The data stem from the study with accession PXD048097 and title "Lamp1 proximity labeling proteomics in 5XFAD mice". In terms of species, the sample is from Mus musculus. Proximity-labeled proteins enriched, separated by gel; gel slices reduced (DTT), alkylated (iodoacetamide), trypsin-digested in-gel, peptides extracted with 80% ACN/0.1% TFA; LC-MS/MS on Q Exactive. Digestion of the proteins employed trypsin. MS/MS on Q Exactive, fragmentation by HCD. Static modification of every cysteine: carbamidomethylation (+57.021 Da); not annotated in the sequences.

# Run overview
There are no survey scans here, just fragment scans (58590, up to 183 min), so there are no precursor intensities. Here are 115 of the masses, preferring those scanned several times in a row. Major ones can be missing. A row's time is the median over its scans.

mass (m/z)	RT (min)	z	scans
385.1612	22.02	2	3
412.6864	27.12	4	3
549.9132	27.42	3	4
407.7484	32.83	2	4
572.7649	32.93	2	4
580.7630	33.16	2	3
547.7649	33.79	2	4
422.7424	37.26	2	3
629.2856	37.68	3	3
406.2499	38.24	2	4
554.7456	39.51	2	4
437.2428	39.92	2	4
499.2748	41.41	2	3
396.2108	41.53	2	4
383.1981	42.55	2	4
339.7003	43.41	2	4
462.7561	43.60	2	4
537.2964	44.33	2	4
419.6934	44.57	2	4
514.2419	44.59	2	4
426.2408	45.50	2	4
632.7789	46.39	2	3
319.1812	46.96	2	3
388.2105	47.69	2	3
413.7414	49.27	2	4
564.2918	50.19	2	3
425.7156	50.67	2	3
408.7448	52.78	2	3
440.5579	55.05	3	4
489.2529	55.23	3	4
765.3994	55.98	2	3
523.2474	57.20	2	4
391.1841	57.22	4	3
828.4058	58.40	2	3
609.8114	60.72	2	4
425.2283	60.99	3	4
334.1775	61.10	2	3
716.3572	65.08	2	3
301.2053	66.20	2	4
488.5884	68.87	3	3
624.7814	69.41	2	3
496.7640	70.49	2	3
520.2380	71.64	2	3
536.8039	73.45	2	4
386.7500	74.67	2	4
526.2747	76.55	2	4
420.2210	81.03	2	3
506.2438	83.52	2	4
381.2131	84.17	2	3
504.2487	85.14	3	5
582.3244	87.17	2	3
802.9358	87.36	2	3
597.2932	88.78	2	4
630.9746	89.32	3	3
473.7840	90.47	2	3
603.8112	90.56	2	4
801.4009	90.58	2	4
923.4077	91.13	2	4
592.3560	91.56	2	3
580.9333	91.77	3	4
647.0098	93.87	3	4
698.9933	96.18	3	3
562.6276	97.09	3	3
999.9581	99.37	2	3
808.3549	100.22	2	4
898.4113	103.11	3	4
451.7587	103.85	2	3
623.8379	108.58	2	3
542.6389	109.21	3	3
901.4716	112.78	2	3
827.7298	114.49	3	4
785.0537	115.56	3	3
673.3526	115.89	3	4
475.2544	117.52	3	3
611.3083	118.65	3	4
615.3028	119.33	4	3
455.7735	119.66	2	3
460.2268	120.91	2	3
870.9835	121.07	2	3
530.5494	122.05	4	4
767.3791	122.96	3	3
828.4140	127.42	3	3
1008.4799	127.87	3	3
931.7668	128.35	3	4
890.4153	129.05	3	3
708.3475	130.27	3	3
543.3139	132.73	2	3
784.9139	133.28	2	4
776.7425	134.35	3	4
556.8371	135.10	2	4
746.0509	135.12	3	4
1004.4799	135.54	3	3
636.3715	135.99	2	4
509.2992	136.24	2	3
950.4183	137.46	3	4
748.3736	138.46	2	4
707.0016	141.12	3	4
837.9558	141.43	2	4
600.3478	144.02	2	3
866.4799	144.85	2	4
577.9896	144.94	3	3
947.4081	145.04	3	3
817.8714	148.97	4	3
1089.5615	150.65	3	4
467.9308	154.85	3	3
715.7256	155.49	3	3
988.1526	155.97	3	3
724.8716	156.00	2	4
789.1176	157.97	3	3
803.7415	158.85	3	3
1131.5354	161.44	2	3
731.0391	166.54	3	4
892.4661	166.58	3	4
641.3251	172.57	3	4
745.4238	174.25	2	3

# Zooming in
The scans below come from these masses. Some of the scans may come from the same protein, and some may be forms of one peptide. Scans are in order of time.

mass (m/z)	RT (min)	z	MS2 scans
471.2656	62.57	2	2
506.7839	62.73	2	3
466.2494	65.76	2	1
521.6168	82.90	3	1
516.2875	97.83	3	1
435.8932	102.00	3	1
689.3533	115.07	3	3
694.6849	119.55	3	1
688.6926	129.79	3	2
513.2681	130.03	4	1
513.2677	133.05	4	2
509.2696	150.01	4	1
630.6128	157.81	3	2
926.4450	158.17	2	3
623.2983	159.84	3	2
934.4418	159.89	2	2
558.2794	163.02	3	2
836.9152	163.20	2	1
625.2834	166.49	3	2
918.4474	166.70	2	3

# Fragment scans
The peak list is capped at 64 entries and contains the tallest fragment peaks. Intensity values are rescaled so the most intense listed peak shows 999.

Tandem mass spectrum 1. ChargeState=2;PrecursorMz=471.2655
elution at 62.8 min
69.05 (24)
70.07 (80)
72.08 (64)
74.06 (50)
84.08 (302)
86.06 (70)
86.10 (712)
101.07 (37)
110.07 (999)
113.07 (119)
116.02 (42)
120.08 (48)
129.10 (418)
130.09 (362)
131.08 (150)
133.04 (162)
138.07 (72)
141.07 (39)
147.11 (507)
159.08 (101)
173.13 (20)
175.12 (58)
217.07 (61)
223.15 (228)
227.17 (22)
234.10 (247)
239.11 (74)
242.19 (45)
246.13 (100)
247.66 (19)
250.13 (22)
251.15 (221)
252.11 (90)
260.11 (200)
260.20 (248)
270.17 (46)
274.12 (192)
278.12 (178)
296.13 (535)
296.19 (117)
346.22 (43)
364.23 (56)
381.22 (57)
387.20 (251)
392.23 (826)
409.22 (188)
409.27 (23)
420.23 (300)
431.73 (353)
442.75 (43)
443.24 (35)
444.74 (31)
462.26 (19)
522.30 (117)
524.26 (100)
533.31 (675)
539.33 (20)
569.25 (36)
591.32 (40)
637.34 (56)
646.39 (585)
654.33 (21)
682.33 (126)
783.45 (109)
Fragment matches: y1 147.11, y2 260.20, y3 420.23, y4 533.31, y5 646.39, y6 783.45, y6 2+ 392.23, y7 2+ 442.75, b2 159.08, b3 296.13, b4 409.22, b5 522.30, b6 682.33, y1-H2O 129.10, y1-NH3 130.09, y2-H2O 242.19, b2-H2O 141.07, b3-H2O 278.12, a2 131.08, a4 381.22, a6 654.33, p-H2O 2+ 462.26, internal HI-CO 223.15, internal IL 227.17, internal TH 239.11, internal LC-CO 246.13, internal HI 251.15, internal LC 274.12, internal HIL 364.23, internal ILC 387.20, internal HILC 524.26, imm(T) 74.06, imm(K-NH3) 84.08, imm(L/I) 86.10, imm(H) 110.07, imm(C(cam)) 133.04
Suggested sequence: GTHILCIK
Estimated probability: 99%
Lower-ranked matches: none close
Source protein: Pyruvate carboxylase, mitochondrial (Pc, Q05920)

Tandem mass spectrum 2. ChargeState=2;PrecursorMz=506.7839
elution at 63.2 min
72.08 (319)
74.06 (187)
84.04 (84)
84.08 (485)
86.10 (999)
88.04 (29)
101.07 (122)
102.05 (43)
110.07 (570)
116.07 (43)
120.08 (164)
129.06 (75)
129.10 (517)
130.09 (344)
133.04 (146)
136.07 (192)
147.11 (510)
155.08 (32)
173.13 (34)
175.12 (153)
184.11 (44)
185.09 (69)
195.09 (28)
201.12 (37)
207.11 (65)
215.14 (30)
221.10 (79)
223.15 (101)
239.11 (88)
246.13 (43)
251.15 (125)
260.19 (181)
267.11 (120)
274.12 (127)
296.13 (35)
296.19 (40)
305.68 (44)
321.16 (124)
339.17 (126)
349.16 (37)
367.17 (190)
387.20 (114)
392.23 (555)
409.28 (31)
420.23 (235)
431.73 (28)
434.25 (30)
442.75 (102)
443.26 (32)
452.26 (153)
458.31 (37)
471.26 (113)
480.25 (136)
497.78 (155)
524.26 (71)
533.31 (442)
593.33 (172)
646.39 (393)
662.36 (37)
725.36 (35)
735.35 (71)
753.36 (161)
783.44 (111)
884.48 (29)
Relative to scan 1, the neutral mass is about 71.04 Da heavier. Recurring here: scan 1's y1, y2, y3, y4, y5, y6, y6 2+ and y7 2+. Shifted by that mass: that scan's b3 to 367.17 (b4 here), b4 to 480.25 (b5 here), b5 to 593.33 (b6 here), b6 to 753.36 (b7 here).
Fragment matches: y1 147.11, y2 260.19, y3 420.23, y4 533.31, y5 646.39, y6 783.44, y6 2+ 392.23, y7 2+ 442.75, y8 2+ 471.26, b2 129.06, b4 367.17, b5 480.25, b6 593.33, b7 753.36, y1-H2O 129.10, y1-NH3 130.09, b4-H2O 349.16, b7-H2O 735.35, a2 101.07, a4 339.17, a5 452.26, p-H2O 2+ 497.78, internal TH-H2O 221.10, internal HI-CO 223.15, internal TH 239.11, internal LC-CO 246.13, internal HI 251.15, internal LC 274.12, internal GTH 296.13, internal ILC 387.20, internal HILC 524.26, imm(T) 74.06, imm(K-NH3) 84.08, imm(L/I) 86.10, imm(H) 110.07, imm(C(cam)) 133.04
Suggested sequence: AGTHILCIK
Estimated probability: 99%
Lower-ranked matches: none close
Source protein: Pyruvate carboxylase, mitochondrial (Pc, Q05920)

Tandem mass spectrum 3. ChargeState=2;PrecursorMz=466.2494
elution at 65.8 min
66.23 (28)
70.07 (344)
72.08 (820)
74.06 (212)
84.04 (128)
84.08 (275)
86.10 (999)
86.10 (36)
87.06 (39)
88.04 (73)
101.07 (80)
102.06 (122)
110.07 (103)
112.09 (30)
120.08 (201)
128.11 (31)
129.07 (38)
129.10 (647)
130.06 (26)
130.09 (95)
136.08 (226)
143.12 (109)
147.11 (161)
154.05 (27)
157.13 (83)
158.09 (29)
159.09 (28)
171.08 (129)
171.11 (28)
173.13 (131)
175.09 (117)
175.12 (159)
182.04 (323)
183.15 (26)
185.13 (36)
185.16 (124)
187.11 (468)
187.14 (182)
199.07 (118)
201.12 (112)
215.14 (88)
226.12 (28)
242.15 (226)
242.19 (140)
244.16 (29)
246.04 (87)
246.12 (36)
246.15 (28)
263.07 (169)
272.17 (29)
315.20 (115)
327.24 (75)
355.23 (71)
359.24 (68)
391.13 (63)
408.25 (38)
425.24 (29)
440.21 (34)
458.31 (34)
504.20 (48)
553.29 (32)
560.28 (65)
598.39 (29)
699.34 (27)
Fragment matches: y2 187.11, y3 315.20, y6 598.39, b2 263.07, b4 391.13, b5 504.20, b2-CH4SO 199.07, b5-CH4SO 440.21, b6-CH4SO 553.29, a1 88.04, internal AGL 242.15, internal AGLL 355.23, imm(P) 70.07, imm(K-NH3) 84.08, imm(L/I) 86.10
Suggested sequence: DM[Oxidation]AGLLKPA
Estimated probability: 80%
Lower-ranked matches: another sequence or form, 20%
Source protein: Pyruvate carboxylase, mitochondrial (Pc, Q05920), if the peptide is right

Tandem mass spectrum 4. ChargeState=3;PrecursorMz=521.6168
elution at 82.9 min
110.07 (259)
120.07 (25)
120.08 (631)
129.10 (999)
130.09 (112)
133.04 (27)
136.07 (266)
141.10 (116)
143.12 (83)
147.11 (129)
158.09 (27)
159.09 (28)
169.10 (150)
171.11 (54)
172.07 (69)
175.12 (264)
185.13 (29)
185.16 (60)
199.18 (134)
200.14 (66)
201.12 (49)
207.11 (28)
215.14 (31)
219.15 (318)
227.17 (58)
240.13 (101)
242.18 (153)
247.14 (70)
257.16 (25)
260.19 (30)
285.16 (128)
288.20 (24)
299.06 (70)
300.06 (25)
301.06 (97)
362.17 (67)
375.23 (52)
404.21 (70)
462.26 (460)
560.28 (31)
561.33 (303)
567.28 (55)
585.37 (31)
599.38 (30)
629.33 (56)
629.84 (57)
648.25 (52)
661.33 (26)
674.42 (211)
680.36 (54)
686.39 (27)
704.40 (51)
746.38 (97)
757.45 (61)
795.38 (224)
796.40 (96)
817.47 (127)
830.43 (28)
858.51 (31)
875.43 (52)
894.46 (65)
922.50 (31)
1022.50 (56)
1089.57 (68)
Fragment matches: y1 175.12, y2 288.20, y3 375.23, y4 462.26, y5 561.33, y6 674.42, y8 922.50, y12 2+ 661.33, b2 242.18, y1-NH3 158.09, y7-CH4SO 757.45, y10-CH4SO 1089.57, internal PAA 240.13, internal TM[Oxidation]L 362.17, internal PAACTM[Oxidation] 648.25, imm(C(cam)) 133.04
Suggested sequence: LKPAACTM[Oxidation]LVSSLR
Estimated probability: 99%
Lower-ranked matches: none close
Source protein: Pyruvate carboxylase, mitochondrial (Pc, Q05920)

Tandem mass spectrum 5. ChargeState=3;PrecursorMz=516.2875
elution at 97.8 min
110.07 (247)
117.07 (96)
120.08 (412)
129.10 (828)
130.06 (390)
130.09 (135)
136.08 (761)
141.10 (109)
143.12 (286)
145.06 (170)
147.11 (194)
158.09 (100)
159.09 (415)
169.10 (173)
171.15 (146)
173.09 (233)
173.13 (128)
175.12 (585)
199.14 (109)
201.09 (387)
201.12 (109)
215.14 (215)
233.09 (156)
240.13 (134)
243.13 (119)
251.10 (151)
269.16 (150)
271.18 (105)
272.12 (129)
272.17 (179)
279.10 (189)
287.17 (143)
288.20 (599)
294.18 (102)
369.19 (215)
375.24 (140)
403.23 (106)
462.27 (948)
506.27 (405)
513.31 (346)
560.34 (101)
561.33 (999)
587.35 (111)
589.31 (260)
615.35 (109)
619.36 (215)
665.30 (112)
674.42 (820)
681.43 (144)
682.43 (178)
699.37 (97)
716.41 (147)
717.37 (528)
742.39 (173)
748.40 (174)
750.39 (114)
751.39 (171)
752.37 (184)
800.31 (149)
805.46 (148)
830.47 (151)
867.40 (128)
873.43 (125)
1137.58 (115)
Compared with scan 4, this peptide measures about 15.99 Da lighter. Shared peaks include that scan's y1, y2, y3, y4, y5 and y6.
Fragment matches: y1 175.12, y2 288.20, y3 375.24, y4 462.27, y5 561.33, y6 674.42, y7 805.46, y7 2+ 403.23, y10 1137.58, b7 742.39, b8 873.43, y1-NH3 158.09, y2-NH3 271.18, internal PAA 240.13
Suggested sequence: LKPAACTMLVSSLR
Estimated probability: 98%
Lower-ranked matches: none close
Source protein: Pyruvate carboxylase, mitochondrial (Pc, Q05920)

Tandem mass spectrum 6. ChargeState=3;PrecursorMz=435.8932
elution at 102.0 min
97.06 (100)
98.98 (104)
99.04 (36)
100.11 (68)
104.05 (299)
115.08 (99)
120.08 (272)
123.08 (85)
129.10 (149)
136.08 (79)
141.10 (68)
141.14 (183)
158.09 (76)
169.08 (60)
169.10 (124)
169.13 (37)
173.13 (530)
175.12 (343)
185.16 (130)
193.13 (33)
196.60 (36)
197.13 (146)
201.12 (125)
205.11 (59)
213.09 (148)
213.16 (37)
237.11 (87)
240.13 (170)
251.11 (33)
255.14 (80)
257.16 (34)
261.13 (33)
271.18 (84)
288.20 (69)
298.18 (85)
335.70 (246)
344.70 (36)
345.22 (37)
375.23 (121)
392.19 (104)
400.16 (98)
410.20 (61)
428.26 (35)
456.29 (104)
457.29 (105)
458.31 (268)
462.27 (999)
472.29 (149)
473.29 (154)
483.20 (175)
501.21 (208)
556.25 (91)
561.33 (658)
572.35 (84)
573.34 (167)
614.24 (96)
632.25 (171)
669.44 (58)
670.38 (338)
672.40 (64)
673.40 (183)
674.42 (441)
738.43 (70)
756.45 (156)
Compared with scan 5, the neutral mass is about 241.18 Da lighter. Recurring here: that scan's y1, y2, y3, y4, y5 and y6. Moved by the same mass: that scan's b7 to 501.21 (b5 here), b8 to 632.25 (b6 here).
Fragment matches: y1 175.12, y2 288.20, y3 375.23, y4 462.27, y5 561.33, y6 674.42, b2 169.10, b3 240.13, b4 400.16, b5 501.21, b6 632.25, y1-NH3 158.09, y2-NH3 271.18, b5-H2O 483.20, b6-H2O 614.24, a2 141.10, internal SL-CO 173.13, internal LV-CO 185.16, internal SL 201.12, internal LV 213.16, imm(M) 104.05
Suggested sequence: PAACTMLVSSLR
Estimated probability: 99%
Lower-ranked matches: none close
Source protein: Pyruvate carboxylase, mitochondrial (Pc, Q05920)

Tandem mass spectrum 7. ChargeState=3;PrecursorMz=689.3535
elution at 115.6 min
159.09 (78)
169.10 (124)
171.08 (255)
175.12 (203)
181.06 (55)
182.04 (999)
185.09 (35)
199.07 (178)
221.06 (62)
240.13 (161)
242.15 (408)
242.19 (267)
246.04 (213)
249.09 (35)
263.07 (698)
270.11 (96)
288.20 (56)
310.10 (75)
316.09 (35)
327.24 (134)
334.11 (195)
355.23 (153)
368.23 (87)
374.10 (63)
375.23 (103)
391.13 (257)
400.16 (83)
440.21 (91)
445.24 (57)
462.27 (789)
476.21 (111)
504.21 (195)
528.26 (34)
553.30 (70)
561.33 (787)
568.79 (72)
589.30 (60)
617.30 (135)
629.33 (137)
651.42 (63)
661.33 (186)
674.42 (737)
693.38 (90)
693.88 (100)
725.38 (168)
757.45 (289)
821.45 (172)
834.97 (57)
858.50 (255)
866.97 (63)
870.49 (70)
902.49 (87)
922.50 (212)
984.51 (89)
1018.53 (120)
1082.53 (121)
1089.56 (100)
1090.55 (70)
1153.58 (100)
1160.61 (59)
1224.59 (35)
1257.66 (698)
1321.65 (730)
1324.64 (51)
Relative to scan 4, this peptide measures about 503.21 Da heavier. The peaks in common include that scan's y1, y2, y3, y4, y5, y6, y8 and y12 2+.
Fragment matches: y1 175.12, y2 288.20, y3 375.23, y4 462.27, y5 561.33, y6 674.42, y7 821.45, y8 922.50, y9 1082.53, y10 1153.58, y12 1321.65, y12 2+ 661.33, y13 2+ 725.38, y16 2+ 866.97, y17 2+ 902.49, b2 263.07, b3 334.11, b4 391.13, b5 504.21, b6 617.30, b10 984.51, y4-NH3 445.24, y7-CH4SO 757.45, y8-CH4SO 858.50, y9-CH4SO 1018.53, y10-CH4SO 1089.56, y11-CH4SO 1160.61, y12-CH4SO 1257.66, y12-CH4SO 2+ 629.33, y13-CH4SO 2+ 693.38, y16-CH4SO 2+ 834.97, y17-CH4SO 2+ 870.49, b2-CH4SO 199.07, b3-CH4SO 270.11, b3-H2O 316.09, b5-CH4SO 440.21, b6-CH4SO 553.30, a5 476.21, a6 589.30, internal PA 169.10, internal PAA 240.13, internal AGL 242.15, internal LK 242.19, internal TM[Oxidation] 249.09, internal AGLL 355.23, internal KPAA 368.23, internal PAAC 400.16, y13-CH4SO 2+ iso1 693.88
Suggested sequence: DM[Oxidation]AGLLKPAACTM[Oxidation]LVSSLR
Estimated probability: 99%
Lower-ranked matches: none close
Source protein: Pyruvate carboxylase, mitochondrial (Pc, Q05920)

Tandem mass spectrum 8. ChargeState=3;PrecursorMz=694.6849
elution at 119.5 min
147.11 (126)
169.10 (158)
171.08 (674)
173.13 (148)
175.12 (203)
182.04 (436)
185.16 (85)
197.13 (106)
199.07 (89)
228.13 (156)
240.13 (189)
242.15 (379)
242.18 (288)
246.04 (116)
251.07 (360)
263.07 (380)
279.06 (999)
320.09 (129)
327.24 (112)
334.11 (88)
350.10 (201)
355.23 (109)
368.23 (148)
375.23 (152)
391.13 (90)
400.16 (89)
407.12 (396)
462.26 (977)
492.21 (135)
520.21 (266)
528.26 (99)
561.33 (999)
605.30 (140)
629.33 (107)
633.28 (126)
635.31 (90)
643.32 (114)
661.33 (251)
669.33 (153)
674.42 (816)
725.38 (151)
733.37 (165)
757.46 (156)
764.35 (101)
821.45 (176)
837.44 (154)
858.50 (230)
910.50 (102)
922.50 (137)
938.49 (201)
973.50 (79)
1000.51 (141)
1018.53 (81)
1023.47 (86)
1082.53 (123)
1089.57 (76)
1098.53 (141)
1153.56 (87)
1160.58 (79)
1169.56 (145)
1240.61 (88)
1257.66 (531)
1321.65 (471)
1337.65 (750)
Against scan 7, this peptide measures about 15.99 Da heavier. Shared peaks include that scan's y6, y7, y8, y9, y10, y12, y12 2+ and y13 2+. Shifted by that mass: that scan's b2 to 279.06, b3 to 350.10, b4 to 407.12, b5 to 520.21, b6 to 633.28.
Fragment matches: y1 175.12, y3 375.23, y4 462.26, y5 561.33, y6 674.42, y7 821.45, y8 922.50, y9 1082.53, y10 1153.56, y12 1321.65, y12 2+ 661.33, y13 2+ 725.38, b2 279.06, b3 350.10, b4 407.12, b5 520.21, b6 633.28, b10 1000.51, y7-CH4SO 757.46, y8-CH4SO 858.50, y9-CH4SO 1018.53, y10-CH4SO 1089.57, y12-CH4SO 1257.66, y12-CH4SO 2+ 629.33, a2 251.07, a5 492.21, a6 605.30, internal PA 169.10, internal PAA 240.13, internal AGL 242.15, internal LK 242.18, internal AGLL 355.23, internal KPAA 368.23, internal PAAC 400.16
Suggested sequence: DM[Dioxidation]AGLLKPAACTM[Oxidation]LVSSLR
Estimated probability: 85%
Lower-ranked matches: another sequence or form, 15%
Source protein: Pyruvate carboxylase, mitochondrial (Pc, Q05920)

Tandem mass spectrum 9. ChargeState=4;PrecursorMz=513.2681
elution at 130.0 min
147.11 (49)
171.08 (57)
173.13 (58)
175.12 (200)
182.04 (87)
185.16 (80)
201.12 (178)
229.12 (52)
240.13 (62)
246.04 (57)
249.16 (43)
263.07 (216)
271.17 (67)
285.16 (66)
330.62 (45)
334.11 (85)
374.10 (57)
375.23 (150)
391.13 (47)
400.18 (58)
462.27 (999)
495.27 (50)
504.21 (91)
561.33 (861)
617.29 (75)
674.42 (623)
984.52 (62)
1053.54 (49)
Compared with scan 7, this peptide measures about 16.00 Da lighter. The peaks in common include scan 7's b5, b6, b10, y1, y3, y4, y5 and y6.
Fragment matches: y1 175.12, y3 375.23, y4 462.27, y5 561.33, y6 674.42, b2 263.07, b3 334.11, b4 391.13, b5 504.21, b6 617.29, b10 984.52, y2-NH3 271.17, internal SL-CO 173.13, internal SL 201.12, internal PAA 240.13
Suggested sequence: DM[Oxidation]AGLLKPAACTMLVSSLR
Estimated probability: 99%
Lower-ranked matches: none close
Source protein: Pyruvate carboxylase, mitochondrial (Pc, Q05920)

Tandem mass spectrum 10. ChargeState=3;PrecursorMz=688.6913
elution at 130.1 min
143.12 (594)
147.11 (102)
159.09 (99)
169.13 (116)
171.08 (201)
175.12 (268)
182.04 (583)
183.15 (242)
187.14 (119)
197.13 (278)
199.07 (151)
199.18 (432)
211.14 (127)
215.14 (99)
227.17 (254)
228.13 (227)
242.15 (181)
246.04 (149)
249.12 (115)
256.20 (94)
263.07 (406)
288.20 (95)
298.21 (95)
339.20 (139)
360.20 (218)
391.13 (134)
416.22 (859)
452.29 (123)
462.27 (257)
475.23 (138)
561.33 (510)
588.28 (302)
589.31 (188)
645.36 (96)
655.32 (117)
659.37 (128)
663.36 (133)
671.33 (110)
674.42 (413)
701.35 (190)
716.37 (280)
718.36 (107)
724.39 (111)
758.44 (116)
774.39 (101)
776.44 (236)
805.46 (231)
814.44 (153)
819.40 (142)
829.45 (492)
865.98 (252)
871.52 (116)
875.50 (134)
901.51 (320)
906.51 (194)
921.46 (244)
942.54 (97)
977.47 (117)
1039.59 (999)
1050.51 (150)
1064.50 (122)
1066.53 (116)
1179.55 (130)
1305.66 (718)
Against scan 7, the neutral mass is about 1.99 Da lighter. Shared peaks include that scan's b2, b4, y1, y2, y4, y5 and y6. Moved by the same mass, divided by the ion's charge: that scan's y13 2+ to 724.39, y16 2+ to 865.98, y17 2+ to 901.51.
Fragment matches: y1 175.12, y2 288.20, y4 462.27, y5 561.33, y6 674.42, y7 805.46, y8 906.51, y9 1066.53, y12 1305.66, y13 2+ 724.39, y16 2+ 865.98, y17 2+ 901.51, b2 263.07, b4 391.13, b2-CH4SO 199.07, internal AGL 242.15
Suggested sequence: DM[Oxidation]AGLLK[Methyl]PAACTMLVSSLR
Estimated probability: 90%
Lower-ranked matches: none close
Source protein: Pyruvate carboxylase, mitochondrial (Pc, Q05920)

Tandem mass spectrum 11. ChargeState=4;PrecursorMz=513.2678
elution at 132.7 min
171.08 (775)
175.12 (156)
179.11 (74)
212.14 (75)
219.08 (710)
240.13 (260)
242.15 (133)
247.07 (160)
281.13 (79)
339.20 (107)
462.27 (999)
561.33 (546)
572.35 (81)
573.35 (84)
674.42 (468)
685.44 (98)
The same precursor as scan 9, but 3 min later. A modification may sit on another residue here, which would move the fragments between the two sites. The peaks in common include scan 9's y1, y4, y5 and y6.
Fragment matches: y1 175.12, y4 462.27, y5 561.33, y6 674.42, b2 247.07, a2 219.08, internal PAA 240.13, internal AGL 242.15
Suggested sequence: DMAGLLKPAACTM[Oxidation]LVSSLR
Estimated probability: 85%
Lower-ranked matches: DM[Oxidation]AGLLKPAACTMLVSSLR, 5%
Source protein: Pyruvate carboxylase, mitochondrial (Pc, Q05920)

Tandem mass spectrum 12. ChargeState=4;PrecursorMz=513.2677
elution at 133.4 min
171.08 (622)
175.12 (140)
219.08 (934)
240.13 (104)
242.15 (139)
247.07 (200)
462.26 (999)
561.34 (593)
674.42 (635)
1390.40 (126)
Same precursor as scan 11. Shared peaks include that scan's b2, y1, y4, y5 and y6.
Fragment matches: y1 175.12, y4 462.26, y5 561.34, y6 674.42, b2 247.07, a2 219.08, internal PAA 240.13, internal AGL 242.15
Suggested sequence: DMAGLLKPAACTM[Oxidation]LVSSLR
Estimated probability: 85%
Lower-ranked matches: another sequence or form, 15%
Source protein: Pyruvate carboxylase, mitochondrial (Pc, Q05920)

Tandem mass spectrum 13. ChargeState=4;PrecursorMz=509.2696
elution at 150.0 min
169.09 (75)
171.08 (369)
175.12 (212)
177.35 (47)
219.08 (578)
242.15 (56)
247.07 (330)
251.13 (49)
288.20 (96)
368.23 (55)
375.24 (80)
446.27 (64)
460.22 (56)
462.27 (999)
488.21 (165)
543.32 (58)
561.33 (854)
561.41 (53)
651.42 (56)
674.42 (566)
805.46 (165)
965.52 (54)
Compared with scan 12, this peptide measures about 15.99 Da lighter. The peaks in common include scan 12's b2, y1, y4, y5 and y6.
Fragment matches: y1 175.12, y2 288.20, y3 375.24, y4 462.27, y5 561.33, y6 674.42, y7 805.46, b2 247.07, b5 488.21, y5-H2O 543.32, a2 219.08, a5 460.22, internal AGL 242.15, internal KPAA 368.23
Suggested sequence: DMAGLLKPAACTMLVSSLR
Estimated probability: 99%
Lower-ranked matches: none close
Source protein: Pyruvate carboxylase, mitochondrial (Pc, Q05920)

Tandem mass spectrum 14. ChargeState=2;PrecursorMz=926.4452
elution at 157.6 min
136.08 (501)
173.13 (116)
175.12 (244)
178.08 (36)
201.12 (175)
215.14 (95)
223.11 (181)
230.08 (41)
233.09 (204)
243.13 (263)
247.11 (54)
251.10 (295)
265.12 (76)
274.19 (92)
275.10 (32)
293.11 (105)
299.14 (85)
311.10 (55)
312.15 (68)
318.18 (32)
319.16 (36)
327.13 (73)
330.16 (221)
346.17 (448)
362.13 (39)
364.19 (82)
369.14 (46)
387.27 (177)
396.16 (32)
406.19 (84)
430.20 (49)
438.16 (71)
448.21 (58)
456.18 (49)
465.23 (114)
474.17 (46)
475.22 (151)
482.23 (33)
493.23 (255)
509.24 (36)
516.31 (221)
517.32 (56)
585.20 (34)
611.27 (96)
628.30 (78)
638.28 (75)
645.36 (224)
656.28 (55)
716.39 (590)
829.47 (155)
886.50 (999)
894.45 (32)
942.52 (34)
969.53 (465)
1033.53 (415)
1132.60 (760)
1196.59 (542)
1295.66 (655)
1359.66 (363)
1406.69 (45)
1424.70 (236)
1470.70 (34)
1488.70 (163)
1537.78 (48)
Fragment matches: y1 175.12, y2 274.19, y3 387.27, y4 516.31, y5 645.36, y6 716.39, y7 829.47, y8 886.50, y9 1033.53, y10 1196.59, y11 1359.66, y12 1488.70, b2 251.10, b3 364.19, b4 493.23, b5 656.28, y9-CH4SO 969.53, y10-CH4SO 1132.60, y11-CH4SO 1295.66, y12-CH4SO 1424.70, y12-H2O 1470.70, y13-CH4SO 1537.78, b2-H2O 233.09, b3-H2O 346.17, b4-H2O 475.22, b5-H2O 638.28, a2 223.11, a4 465.23, a5 628.30, p-CH4SO 2+ 894.45, internal SL-CO 173.13, internal SL 201.12, internal LE-CO 215.14, internal LE 243.13, internal EY-CO 265.12, internal EY-H2O 275.10, internal EY 293.11, internal YY-CO 299.14, internal YM[Oxidation] 311.10, internal SLE-H2O 312.15, internal YY 327.13, internal SLE 330.16, internal LEY 406.19, internal EYY-H2O 438.16, internal EYY 456.18, internal YYM[Oxidation] 474.17, imm(Y) 136.08
Suggested sequence: YSLEYYM[Oxidation]GLAEELVR
Estimated probability: 99%
Lower-ranked matches: none close
Source protein: Pyruvate carboxylase, mitochondrial (Pc, Q05920)

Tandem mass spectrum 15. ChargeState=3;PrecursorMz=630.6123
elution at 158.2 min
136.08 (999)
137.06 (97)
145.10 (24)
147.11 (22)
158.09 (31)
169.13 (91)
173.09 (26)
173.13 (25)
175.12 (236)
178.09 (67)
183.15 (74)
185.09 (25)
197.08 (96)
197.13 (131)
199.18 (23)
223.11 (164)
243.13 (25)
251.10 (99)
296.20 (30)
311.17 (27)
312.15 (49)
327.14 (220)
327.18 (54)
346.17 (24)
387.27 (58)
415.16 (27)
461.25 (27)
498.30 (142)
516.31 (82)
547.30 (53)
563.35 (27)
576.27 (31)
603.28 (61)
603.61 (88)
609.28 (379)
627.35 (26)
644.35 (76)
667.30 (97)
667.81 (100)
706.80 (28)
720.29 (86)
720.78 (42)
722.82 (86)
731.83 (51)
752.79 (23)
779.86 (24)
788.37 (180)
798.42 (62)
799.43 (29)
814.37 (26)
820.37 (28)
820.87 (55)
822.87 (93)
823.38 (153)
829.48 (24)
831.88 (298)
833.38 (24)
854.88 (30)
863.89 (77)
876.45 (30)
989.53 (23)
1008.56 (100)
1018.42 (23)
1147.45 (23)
Fragment matches: y1 175.12, y3 387.27, y4 516.31, y7 829.48, y13 2+ 820.37, y14 2+ 863.89, b2 251.10, y1-NH3 158.09, y4-H2O 498.30, y5-H2O 627.35, y13-CH4SO 2+ 788.37, y14-CH4SO 2+ 831.88, y14-H2O 2+ 854.88, b3-H2O 346.17, a2 223.11, p-CH4SO 3+ 609.28, imm(Y) 136.08, y13 2+ iso1 820.87
Suggested sequence: YSLEYYM[Oxidation]GLAEELVR + a calcium ion in place of two protons (+37.947 Da) (site open)
Estimated probability: 40%
Lower-ranked matches: another sequence or form, 60%
Source protein: Pyruvate carboxylase, mitochondrial (Pc, Q05920), if the peptide is right

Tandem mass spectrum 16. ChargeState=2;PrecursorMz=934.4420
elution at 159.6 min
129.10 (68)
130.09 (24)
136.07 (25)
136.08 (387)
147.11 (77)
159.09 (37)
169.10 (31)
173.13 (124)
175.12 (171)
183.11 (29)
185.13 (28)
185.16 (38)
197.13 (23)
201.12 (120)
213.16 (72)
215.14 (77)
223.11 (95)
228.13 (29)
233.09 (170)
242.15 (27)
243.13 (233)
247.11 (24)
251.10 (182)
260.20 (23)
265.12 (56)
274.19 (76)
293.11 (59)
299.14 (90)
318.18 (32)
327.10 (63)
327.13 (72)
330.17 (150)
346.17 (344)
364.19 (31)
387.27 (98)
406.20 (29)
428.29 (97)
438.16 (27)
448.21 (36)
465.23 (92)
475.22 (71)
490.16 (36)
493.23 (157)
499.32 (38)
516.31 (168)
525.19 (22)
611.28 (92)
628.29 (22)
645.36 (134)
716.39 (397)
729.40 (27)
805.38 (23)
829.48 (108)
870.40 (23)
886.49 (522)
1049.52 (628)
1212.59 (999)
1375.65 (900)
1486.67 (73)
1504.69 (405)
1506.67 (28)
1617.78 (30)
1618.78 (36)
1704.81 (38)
Relative to scan 14, the neutral mass is about 15.99 Da heavier. Recurring here: scan 14's y1, y2, y3, y4, y5, y6, y7 and y8. Moved by the same mass: that scan's y9 to 1049.52, y10 to 1212.59, y11 to 1375.65, y12 to 1504.69.
Fragment matches: y1 175.12, y2 274.19, y3 387.27, y4 516.31, y5 645.36, y6 716.39, y7 829.48, y8 886.49, y9 1049.52, y10 1212.59, y11 1375.65, y12 1504.69, y13 1617.78, y14 1704.81, b2 251.10, b3 364.19, b4 493.23, b2-H2O 233.09, b3-H2O 346.17, b4-H2O 475.22, a2 223.11, a4 465.23, internal SL-CO 173.13, internal SL-H2O 183.11, internal LA 185.13, internal LV-CO 185.16, internal SL 201.12, internal LV 213.16, internal LE-CO 215.14, internal GLA 242.15, internal LE 243.13, internal EY-CO 265.12, internal EY 293.11, internal YY-CO 299.14, internal YM[Dioxidation] 327.10, internal YY 327.13, internal SLE 330.17, internal LEY 406.20, internal YYM[Dioxidation] 490.16, imm(Y) 136.08, y13 iso1 1618.78
Suggested sequence: YSLEYYM[Dioxidation]GLAEELVR
Estimated probability: 90%
Lower-ranked matches: none close
Source protein: Pyruvate carboxylase, mitochondrial (Pc, Q05920)

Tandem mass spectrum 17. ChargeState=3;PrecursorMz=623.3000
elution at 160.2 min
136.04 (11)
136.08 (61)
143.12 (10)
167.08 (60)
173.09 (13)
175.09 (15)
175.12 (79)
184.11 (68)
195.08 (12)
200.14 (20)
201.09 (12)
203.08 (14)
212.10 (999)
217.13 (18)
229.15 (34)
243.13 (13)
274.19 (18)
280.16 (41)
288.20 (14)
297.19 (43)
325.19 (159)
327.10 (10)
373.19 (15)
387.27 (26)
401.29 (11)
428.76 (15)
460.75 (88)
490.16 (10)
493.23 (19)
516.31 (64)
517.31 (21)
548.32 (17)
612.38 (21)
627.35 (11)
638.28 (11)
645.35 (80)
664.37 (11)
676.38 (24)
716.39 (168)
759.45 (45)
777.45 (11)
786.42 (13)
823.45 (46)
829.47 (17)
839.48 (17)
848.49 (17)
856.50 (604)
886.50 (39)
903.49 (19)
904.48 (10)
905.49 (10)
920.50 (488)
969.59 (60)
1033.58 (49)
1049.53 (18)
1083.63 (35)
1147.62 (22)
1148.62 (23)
The same neutral mass as scan 16, in a different charge state. Shared peaks include that scan's y2, y3, y4, y5, y6, y7, y8 and y9.
Fragment matches: y1 175.12, y2 274.19, y3 387.27, y4 516.31, y5 645.35, y6 716.39, y7 829.47, y8 886.50, y9 1049.53, b4 493.23, y5-H2O 627.35, b5-H2O 638.28, imm(Y) 136.08
Suggested sequence: YSLEYYM[Dioxidation]GLAEELVR
Estimated probability: 90%
Lower-ranked matches: none close
Source protein: Pyruvate carboxylase, mitochondrial (Pc, Q05920)

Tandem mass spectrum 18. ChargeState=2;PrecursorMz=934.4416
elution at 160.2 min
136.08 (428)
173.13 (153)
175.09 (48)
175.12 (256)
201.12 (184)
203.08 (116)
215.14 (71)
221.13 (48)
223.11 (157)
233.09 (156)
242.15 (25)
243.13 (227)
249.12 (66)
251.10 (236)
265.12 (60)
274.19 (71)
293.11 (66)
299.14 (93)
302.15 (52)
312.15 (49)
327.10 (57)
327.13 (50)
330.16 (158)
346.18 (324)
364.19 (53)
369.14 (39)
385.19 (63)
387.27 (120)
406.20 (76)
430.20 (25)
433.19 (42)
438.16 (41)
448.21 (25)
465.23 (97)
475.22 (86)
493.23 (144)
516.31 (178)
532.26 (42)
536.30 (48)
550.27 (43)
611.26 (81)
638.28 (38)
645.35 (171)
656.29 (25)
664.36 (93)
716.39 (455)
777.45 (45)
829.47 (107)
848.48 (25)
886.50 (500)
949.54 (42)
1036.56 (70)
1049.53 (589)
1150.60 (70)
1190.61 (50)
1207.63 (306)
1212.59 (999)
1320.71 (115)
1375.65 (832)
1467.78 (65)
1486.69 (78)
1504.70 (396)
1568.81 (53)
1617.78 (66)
Same precursor as scan 16. Recurring here: that scan's y6, y7, y8, y9, y10, y11, y12 and y13.
Fragment matches: y1 175.12, y2 274.19, y3 387.27, y4 516.31, y5 645.35, y6 716.39, y7 829.47, y8 886.50, y9 1049.53, y10 1212.59, y11 1375.65, y12 1504.70, y13 1617.78, b2 251.10, b3 364.19, b4 493.23, b5 656.29, y12-H2O 1486.69, b2-H2O 233.09, b3-H2O 346.18, b4-H2O 475.22, b5-H2O 638.28, a2 223.11, a4 465.23, internal SL-CO 173.13, internal SL 201.12, internal LE-CO 215.14, internal GLA 242.15, internal LE 243.13, internal EY-CO 265.12, internal EY 293.11, internal YY-CO 299.14, internal SLE-H2O 312.15, internal YM[Dioxidation] 327.10, internal YY 327.13, internal SLE 330.16, internal LEY 406.20, imm(Y) 136.08
Suggested sequence: YSLEYYM[Dioxidation]GLAEELVR
Estimated probability: 90%
Lower-ranked matches: none close
Source protein: Pyruvate carboxylase, mitochondrial (Pc, Q05920)

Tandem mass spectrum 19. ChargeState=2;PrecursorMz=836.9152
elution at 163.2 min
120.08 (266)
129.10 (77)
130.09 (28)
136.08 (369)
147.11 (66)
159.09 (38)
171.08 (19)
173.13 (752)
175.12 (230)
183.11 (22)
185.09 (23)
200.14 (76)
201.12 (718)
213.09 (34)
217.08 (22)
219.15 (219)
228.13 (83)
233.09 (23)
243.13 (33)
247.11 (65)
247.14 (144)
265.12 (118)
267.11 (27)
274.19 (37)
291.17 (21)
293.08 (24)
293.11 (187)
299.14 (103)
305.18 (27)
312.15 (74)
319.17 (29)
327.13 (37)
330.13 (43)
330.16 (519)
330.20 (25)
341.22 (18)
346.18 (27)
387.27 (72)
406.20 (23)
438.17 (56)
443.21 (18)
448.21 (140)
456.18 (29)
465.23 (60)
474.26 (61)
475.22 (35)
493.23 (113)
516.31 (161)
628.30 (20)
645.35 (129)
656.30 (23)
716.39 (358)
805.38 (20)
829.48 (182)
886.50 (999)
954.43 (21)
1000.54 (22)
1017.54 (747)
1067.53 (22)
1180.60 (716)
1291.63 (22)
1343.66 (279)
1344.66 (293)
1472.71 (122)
Against scan 14, this peptide measures about 179.06 Da lighter. Recurring here: scan 14's y1, y2, y3, y4, y5, y6, y7 and y8. Shifted by that mass: that scan's y10 to 1017.54 (y9 here), y11 to 1180.60 (y10 here).
Fragment matches: y1 175.12, y2 274.19, y3 387.27, y4 516.31, y5 645.35, y6 716.39, y7 829.48, y8 886.50, y9 1017.54, y10 1180.60, y11 1343.66, y12 1472.71, b2 201.12, b3 330.16, b4 493.23, b2-H2O 183.11, b3-H2O 312.15, b4-H2O 475.22, a2 173.13, a4 465.23, internal LE 243.13, internal EY-CO 265.12, internal EY 293.11, internal YY-CO 299.14, internal YY 327.13, internal AEE 330.13, internal LEY 406.20, internal EYY-H2O 438.17, internal LAEE 443.21, internal EYY 456.18, imm(Y) 136.08, y11 iso1 1344.66
Suggested sequence: SLEYYMGLAEELVR
Estimated probability: 99%
Lower-ranked matches: none close
Source protein: Pyruvate carboxylase, mitochondrial (Pc, Q05920)

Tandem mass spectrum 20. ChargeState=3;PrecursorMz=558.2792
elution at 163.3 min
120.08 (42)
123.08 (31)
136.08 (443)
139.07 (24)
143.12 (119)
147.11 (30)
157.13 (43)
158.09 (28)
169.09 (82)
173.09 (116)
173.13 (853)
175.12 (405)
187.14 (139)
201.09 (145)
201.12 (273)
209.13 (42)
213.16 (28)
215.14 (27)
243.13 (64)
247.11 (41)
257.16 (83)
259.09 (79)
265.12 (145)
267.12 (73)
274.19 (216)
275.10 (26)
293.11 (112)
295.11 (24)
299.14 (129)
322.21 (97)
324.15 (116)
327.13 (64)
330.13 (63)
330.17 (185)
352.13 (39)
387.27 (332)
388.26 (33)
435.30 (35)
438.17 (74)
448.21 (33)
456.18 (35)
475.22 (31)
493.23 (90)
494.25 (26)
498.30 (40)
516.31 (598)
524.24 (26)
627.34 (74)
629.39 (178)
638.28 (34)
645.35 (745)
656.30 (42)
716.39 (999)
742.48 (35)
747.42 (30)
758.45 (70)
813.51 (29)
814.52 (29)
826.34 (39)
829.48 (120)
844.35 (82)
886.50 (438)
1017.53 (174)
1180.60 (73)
Same neutral mass as scan 19, at another charge and at about the same time. Recurring here: that scan's y3, y4, y5, y6, y7, y8, y9 and y10.
Fragment matches: y1 175.12, y2 274.19, y3 387.27, y4 516.31, y5 645.35, y6 716.39, y7 829.48, y8 886.50, y9 1017.53, y10 1180.60, b2 201.12, b3 330.17, b4 493.23, b5 656.30, b7 844.35, y1-NH3 158.09, y2-NH3 257.16, y4-H2O 498.30, y5-H2O 627.34, b4-H2O 475.22, b5-H2O 638.28, b7-H2O 826.34, a2 173.13, internal AE-CO 173.09, internal AE 201.09, internal LV 213.16, internal LE-CO 215.14, internal LE 243.13, internal EE 259.09, internal EY-CO 265.12, internal YM-CO 267.12, internal EY-H2O 275.10, internal EY 293.11, internal YM 295.11, internal YY-CO 299.14, internal YY 327.13, internal AEE 330.13, internal YMG 352.13, internal EYY-H2O 438.17, internal EYY 456.18, imm(Y) 136.08
Suggested sequence: SLEYYMGLAEELVR
Estimated probability: 99%
Lower-ranked matches: none close
Source protein: Pyruvate carboxylase, mitochondrial (Pc, Q05920)

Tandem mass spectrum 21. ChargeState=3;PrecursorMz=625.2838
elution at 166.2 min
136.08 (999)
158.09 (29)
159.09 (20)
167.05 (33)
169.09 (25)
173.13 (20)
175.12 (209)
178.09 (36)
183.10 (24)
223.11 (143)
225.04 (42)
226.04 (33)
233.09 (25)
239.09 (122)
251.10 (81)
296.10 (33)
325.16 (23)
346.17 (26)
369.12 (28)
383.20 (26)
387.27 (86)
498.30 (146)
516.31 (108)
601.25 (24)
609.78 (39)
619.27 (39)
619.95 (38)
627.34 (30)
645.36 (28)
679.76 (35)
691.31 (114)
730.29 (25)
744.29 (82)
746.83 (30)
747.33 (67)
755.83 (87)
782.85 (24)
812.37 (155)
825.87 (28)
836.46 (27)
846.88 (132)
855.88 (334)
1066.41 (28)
Relative to scan 17, the neutral mass is about 5.95 Da heavier. Recurring here: that scan's y1, y3 and y4.
Fragment matches: y1 175.12, y3 387.27, y4 516.31, y10 2+ 609.78, y11 2+ 691.31, y12 2+ 755.83, y13 2+ 812.37, y14 2+ 855.88, b2 251.10, y1-NH3 158.09, y4-H2O 498.30, y12-H2O 2+ 746.83, y14-H2O 2+ 846.88, b2-H2O 233.09, b3-H2O 346.17, a2 223.11, p-H2O 3+ 619.27, imm(Y) 136.08
Suggested sequence: YSLEYYMGLAEELVR plus a calcium ion in place of two protons (+37.947 Da), site not determined
Estimated probability: 90%
Lower-ranked matches: none close
Source protein: Pyruvate carboxylase, mitochondrial (Pc, Q05920)

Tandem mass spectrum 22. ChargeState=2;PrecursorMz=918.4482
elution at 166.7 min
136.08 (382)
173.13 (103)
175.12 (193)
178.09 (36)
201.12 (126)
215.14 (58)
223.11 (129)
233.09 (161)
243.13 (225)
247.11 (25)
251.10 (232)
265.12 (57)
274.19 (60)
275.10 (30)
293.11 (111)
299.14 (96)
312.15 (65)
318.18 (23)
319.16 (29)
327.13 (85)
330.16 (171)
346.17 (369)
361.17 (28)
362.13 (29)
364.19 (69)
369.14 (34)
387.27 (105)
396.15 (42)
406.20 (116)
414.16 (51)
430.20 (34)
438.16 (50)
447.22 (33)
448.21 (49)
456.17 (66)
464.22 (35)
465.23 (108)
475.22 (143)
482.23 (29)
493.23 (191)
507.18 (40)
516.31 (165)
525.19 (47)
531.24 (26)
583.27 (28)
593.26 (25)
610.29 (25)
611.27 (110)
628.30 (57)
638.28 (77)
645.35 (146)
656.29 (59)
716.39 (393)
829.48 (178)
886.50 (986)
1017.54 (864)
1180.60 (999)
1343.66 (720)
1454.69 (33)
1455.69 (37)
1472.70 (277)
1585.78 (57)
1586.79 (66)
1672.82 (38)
Against scan 14, this peptide measures about 15.99 Da lighter. Recurring here: that scan's y1, y2, y3, y4, y5, y6, y7 and y8. Moved by the same mass: that scan's y9 to 1017.54, y10 to 1180.60, y11 to 1343.66, y12 to 1472.70.
Fragment matches: y1 175.12, y2 274.19, y3 387.27, y4 516.31, y5 645.35, y6 716.39, y7 829.48, y8 886.50, y9 1017.54, y10 1180.60, y11 1343.66, y12 1472.70, y13 1585.78, y14 1672.82, b2 251.10, b3 364.19, b4 493.23, b5 656.29, y12-H2O 1454.69, b2-H2O 233.09, b3-H2O 346.17, b4-H2O 475.22, b5-H2O 638.28, a2 223.11, a4 465.23, a5 628.30, internal SL-CO 173.13, internal SL 201.12, internal LE-CO 215.14, internal LE 243.13, internal EY-CO 265.12, internal EY-H2O 275.10, internal EY 293.11, internal YY-CO 299.14, internal SLE-H2O 312.15, internal YY 327.13, internal SLE 330.16, internal LEY 406.20, internal EYY-H2O 438.16, internal EYY 456.17, imm(Y) 136.08, y12-H2O iso1 1455.69, y13 iso1 1586.79
Suggested sequence: YSLEYYMGLAEELVR
Estimated probability: 99%
Lower-ranked matches: none close
Source protein: Pyruvate carboxylase, mitochondrial (Pc, Q05920)

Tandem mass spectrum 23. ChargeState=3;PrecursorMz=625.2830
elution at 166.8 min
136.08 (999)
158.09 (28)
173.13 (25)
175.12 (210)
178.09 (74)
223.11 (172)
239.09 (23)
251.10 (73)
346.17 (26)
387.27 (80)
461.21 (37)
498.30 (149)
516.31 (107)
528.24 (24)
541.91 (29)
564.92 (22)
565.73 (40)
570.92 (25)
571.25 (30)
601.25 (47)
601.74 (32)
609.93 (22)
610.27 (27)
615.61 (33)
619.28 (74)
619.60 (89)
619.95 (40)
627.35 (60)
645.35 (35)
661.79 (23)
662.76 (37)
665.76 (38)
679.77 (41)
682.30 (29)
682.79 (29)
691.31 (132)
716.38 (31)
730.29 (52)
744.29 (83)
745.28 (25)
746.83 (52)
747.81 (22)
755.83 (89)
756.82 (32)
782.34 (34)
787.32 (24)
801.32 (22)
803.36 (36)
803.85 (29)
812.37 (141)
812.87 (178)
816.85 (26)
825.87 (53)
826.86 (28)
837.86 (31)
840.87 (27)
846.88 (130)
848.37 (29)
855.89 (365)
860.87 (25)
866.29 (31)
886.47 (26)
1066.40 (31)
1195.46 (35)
The same neutral mass and time as scan 21, whose b2, y3, y4, y11 2+, y12 2+, y13 2+ and y14 2+ are here too. So it is probably the same peptide, although on its own this scan gives no match.
Fragment matches: none
Suggested sequence: none found

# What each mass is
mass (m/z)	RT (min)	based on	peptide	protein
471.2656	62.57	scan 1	GTHILCIK	Pc
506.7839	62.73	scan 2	AGTHILCIK	Pc
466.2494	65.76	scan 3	DM[Oxidation]AGLLKPA (uncertain)	Pc, if the peptide is right
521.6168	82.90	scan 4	LKPAACTM[Oxidation]LVSSLR	Pc
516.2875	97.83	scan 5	LKPAACTMLVSSLR	Pc
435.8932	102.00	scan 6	PAACTMLVSSLR	Pc
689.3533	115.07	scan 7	DM[Oxidation]AGLLKPAACTM[Oxidation]LVSSLR	Pc
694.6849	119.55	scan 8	DM[Dioxidation]AGLLKPAACTM[Oxidation]LVSSLR	Pc
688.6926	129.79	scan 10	DM[Oxidation]AGLLK[Methyl]PAACTMLVSSLR	Pc
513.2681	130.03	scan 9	DM[Oxidation]AGLLKPAACTMLVSSLR	Pc
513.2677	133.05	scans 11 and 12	DMAGLLKPAACTM[Oxidation]LVSSLR	Pc
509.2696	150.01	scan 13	DMAGLLKPAACTMLVSSLR	Pc
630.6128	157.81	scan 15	YSLEYYM[Oxidation]GLAEELVR with a calcium ion in place of two protons (+37.947 Da); the site is not settled (only a guess)	Pc, if the peptide is right
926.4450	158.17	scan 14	YSLEYYM[Oxidation]GLAEELVR	Pc
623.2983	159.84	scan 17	YSLEYYM[Dioxidation]GLAEELVR	Pc
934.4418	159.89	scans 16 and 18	YSLEYYM[Dioxidation]GLAEELVR	Pc
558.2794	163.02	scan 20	SLEYYMGLAEELVR	Pc
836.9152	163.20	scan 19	SLEYYMGLAEELVR	Pc
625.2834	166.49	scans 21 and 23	YSLEYYMGLAEELVR with a calcium ion in place of two protons (+37.947 Da) (unlocalised)	Pc
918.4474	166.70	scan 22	YSLEYYMGLAEELVR	Pc

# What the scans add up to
- Scans 1, 2, 4, 5, 6, 7, 8, 9, 10, 11, 12, 13, 14, 16, 17, 18, 19, 20, 21 and 22: 7 peptides of Pyruvate carboxylase, mitochondrial (Pc, Q05920). These scans cover residues 718-760 of its 1178 residues. Scans 3 and 15 may belong here too.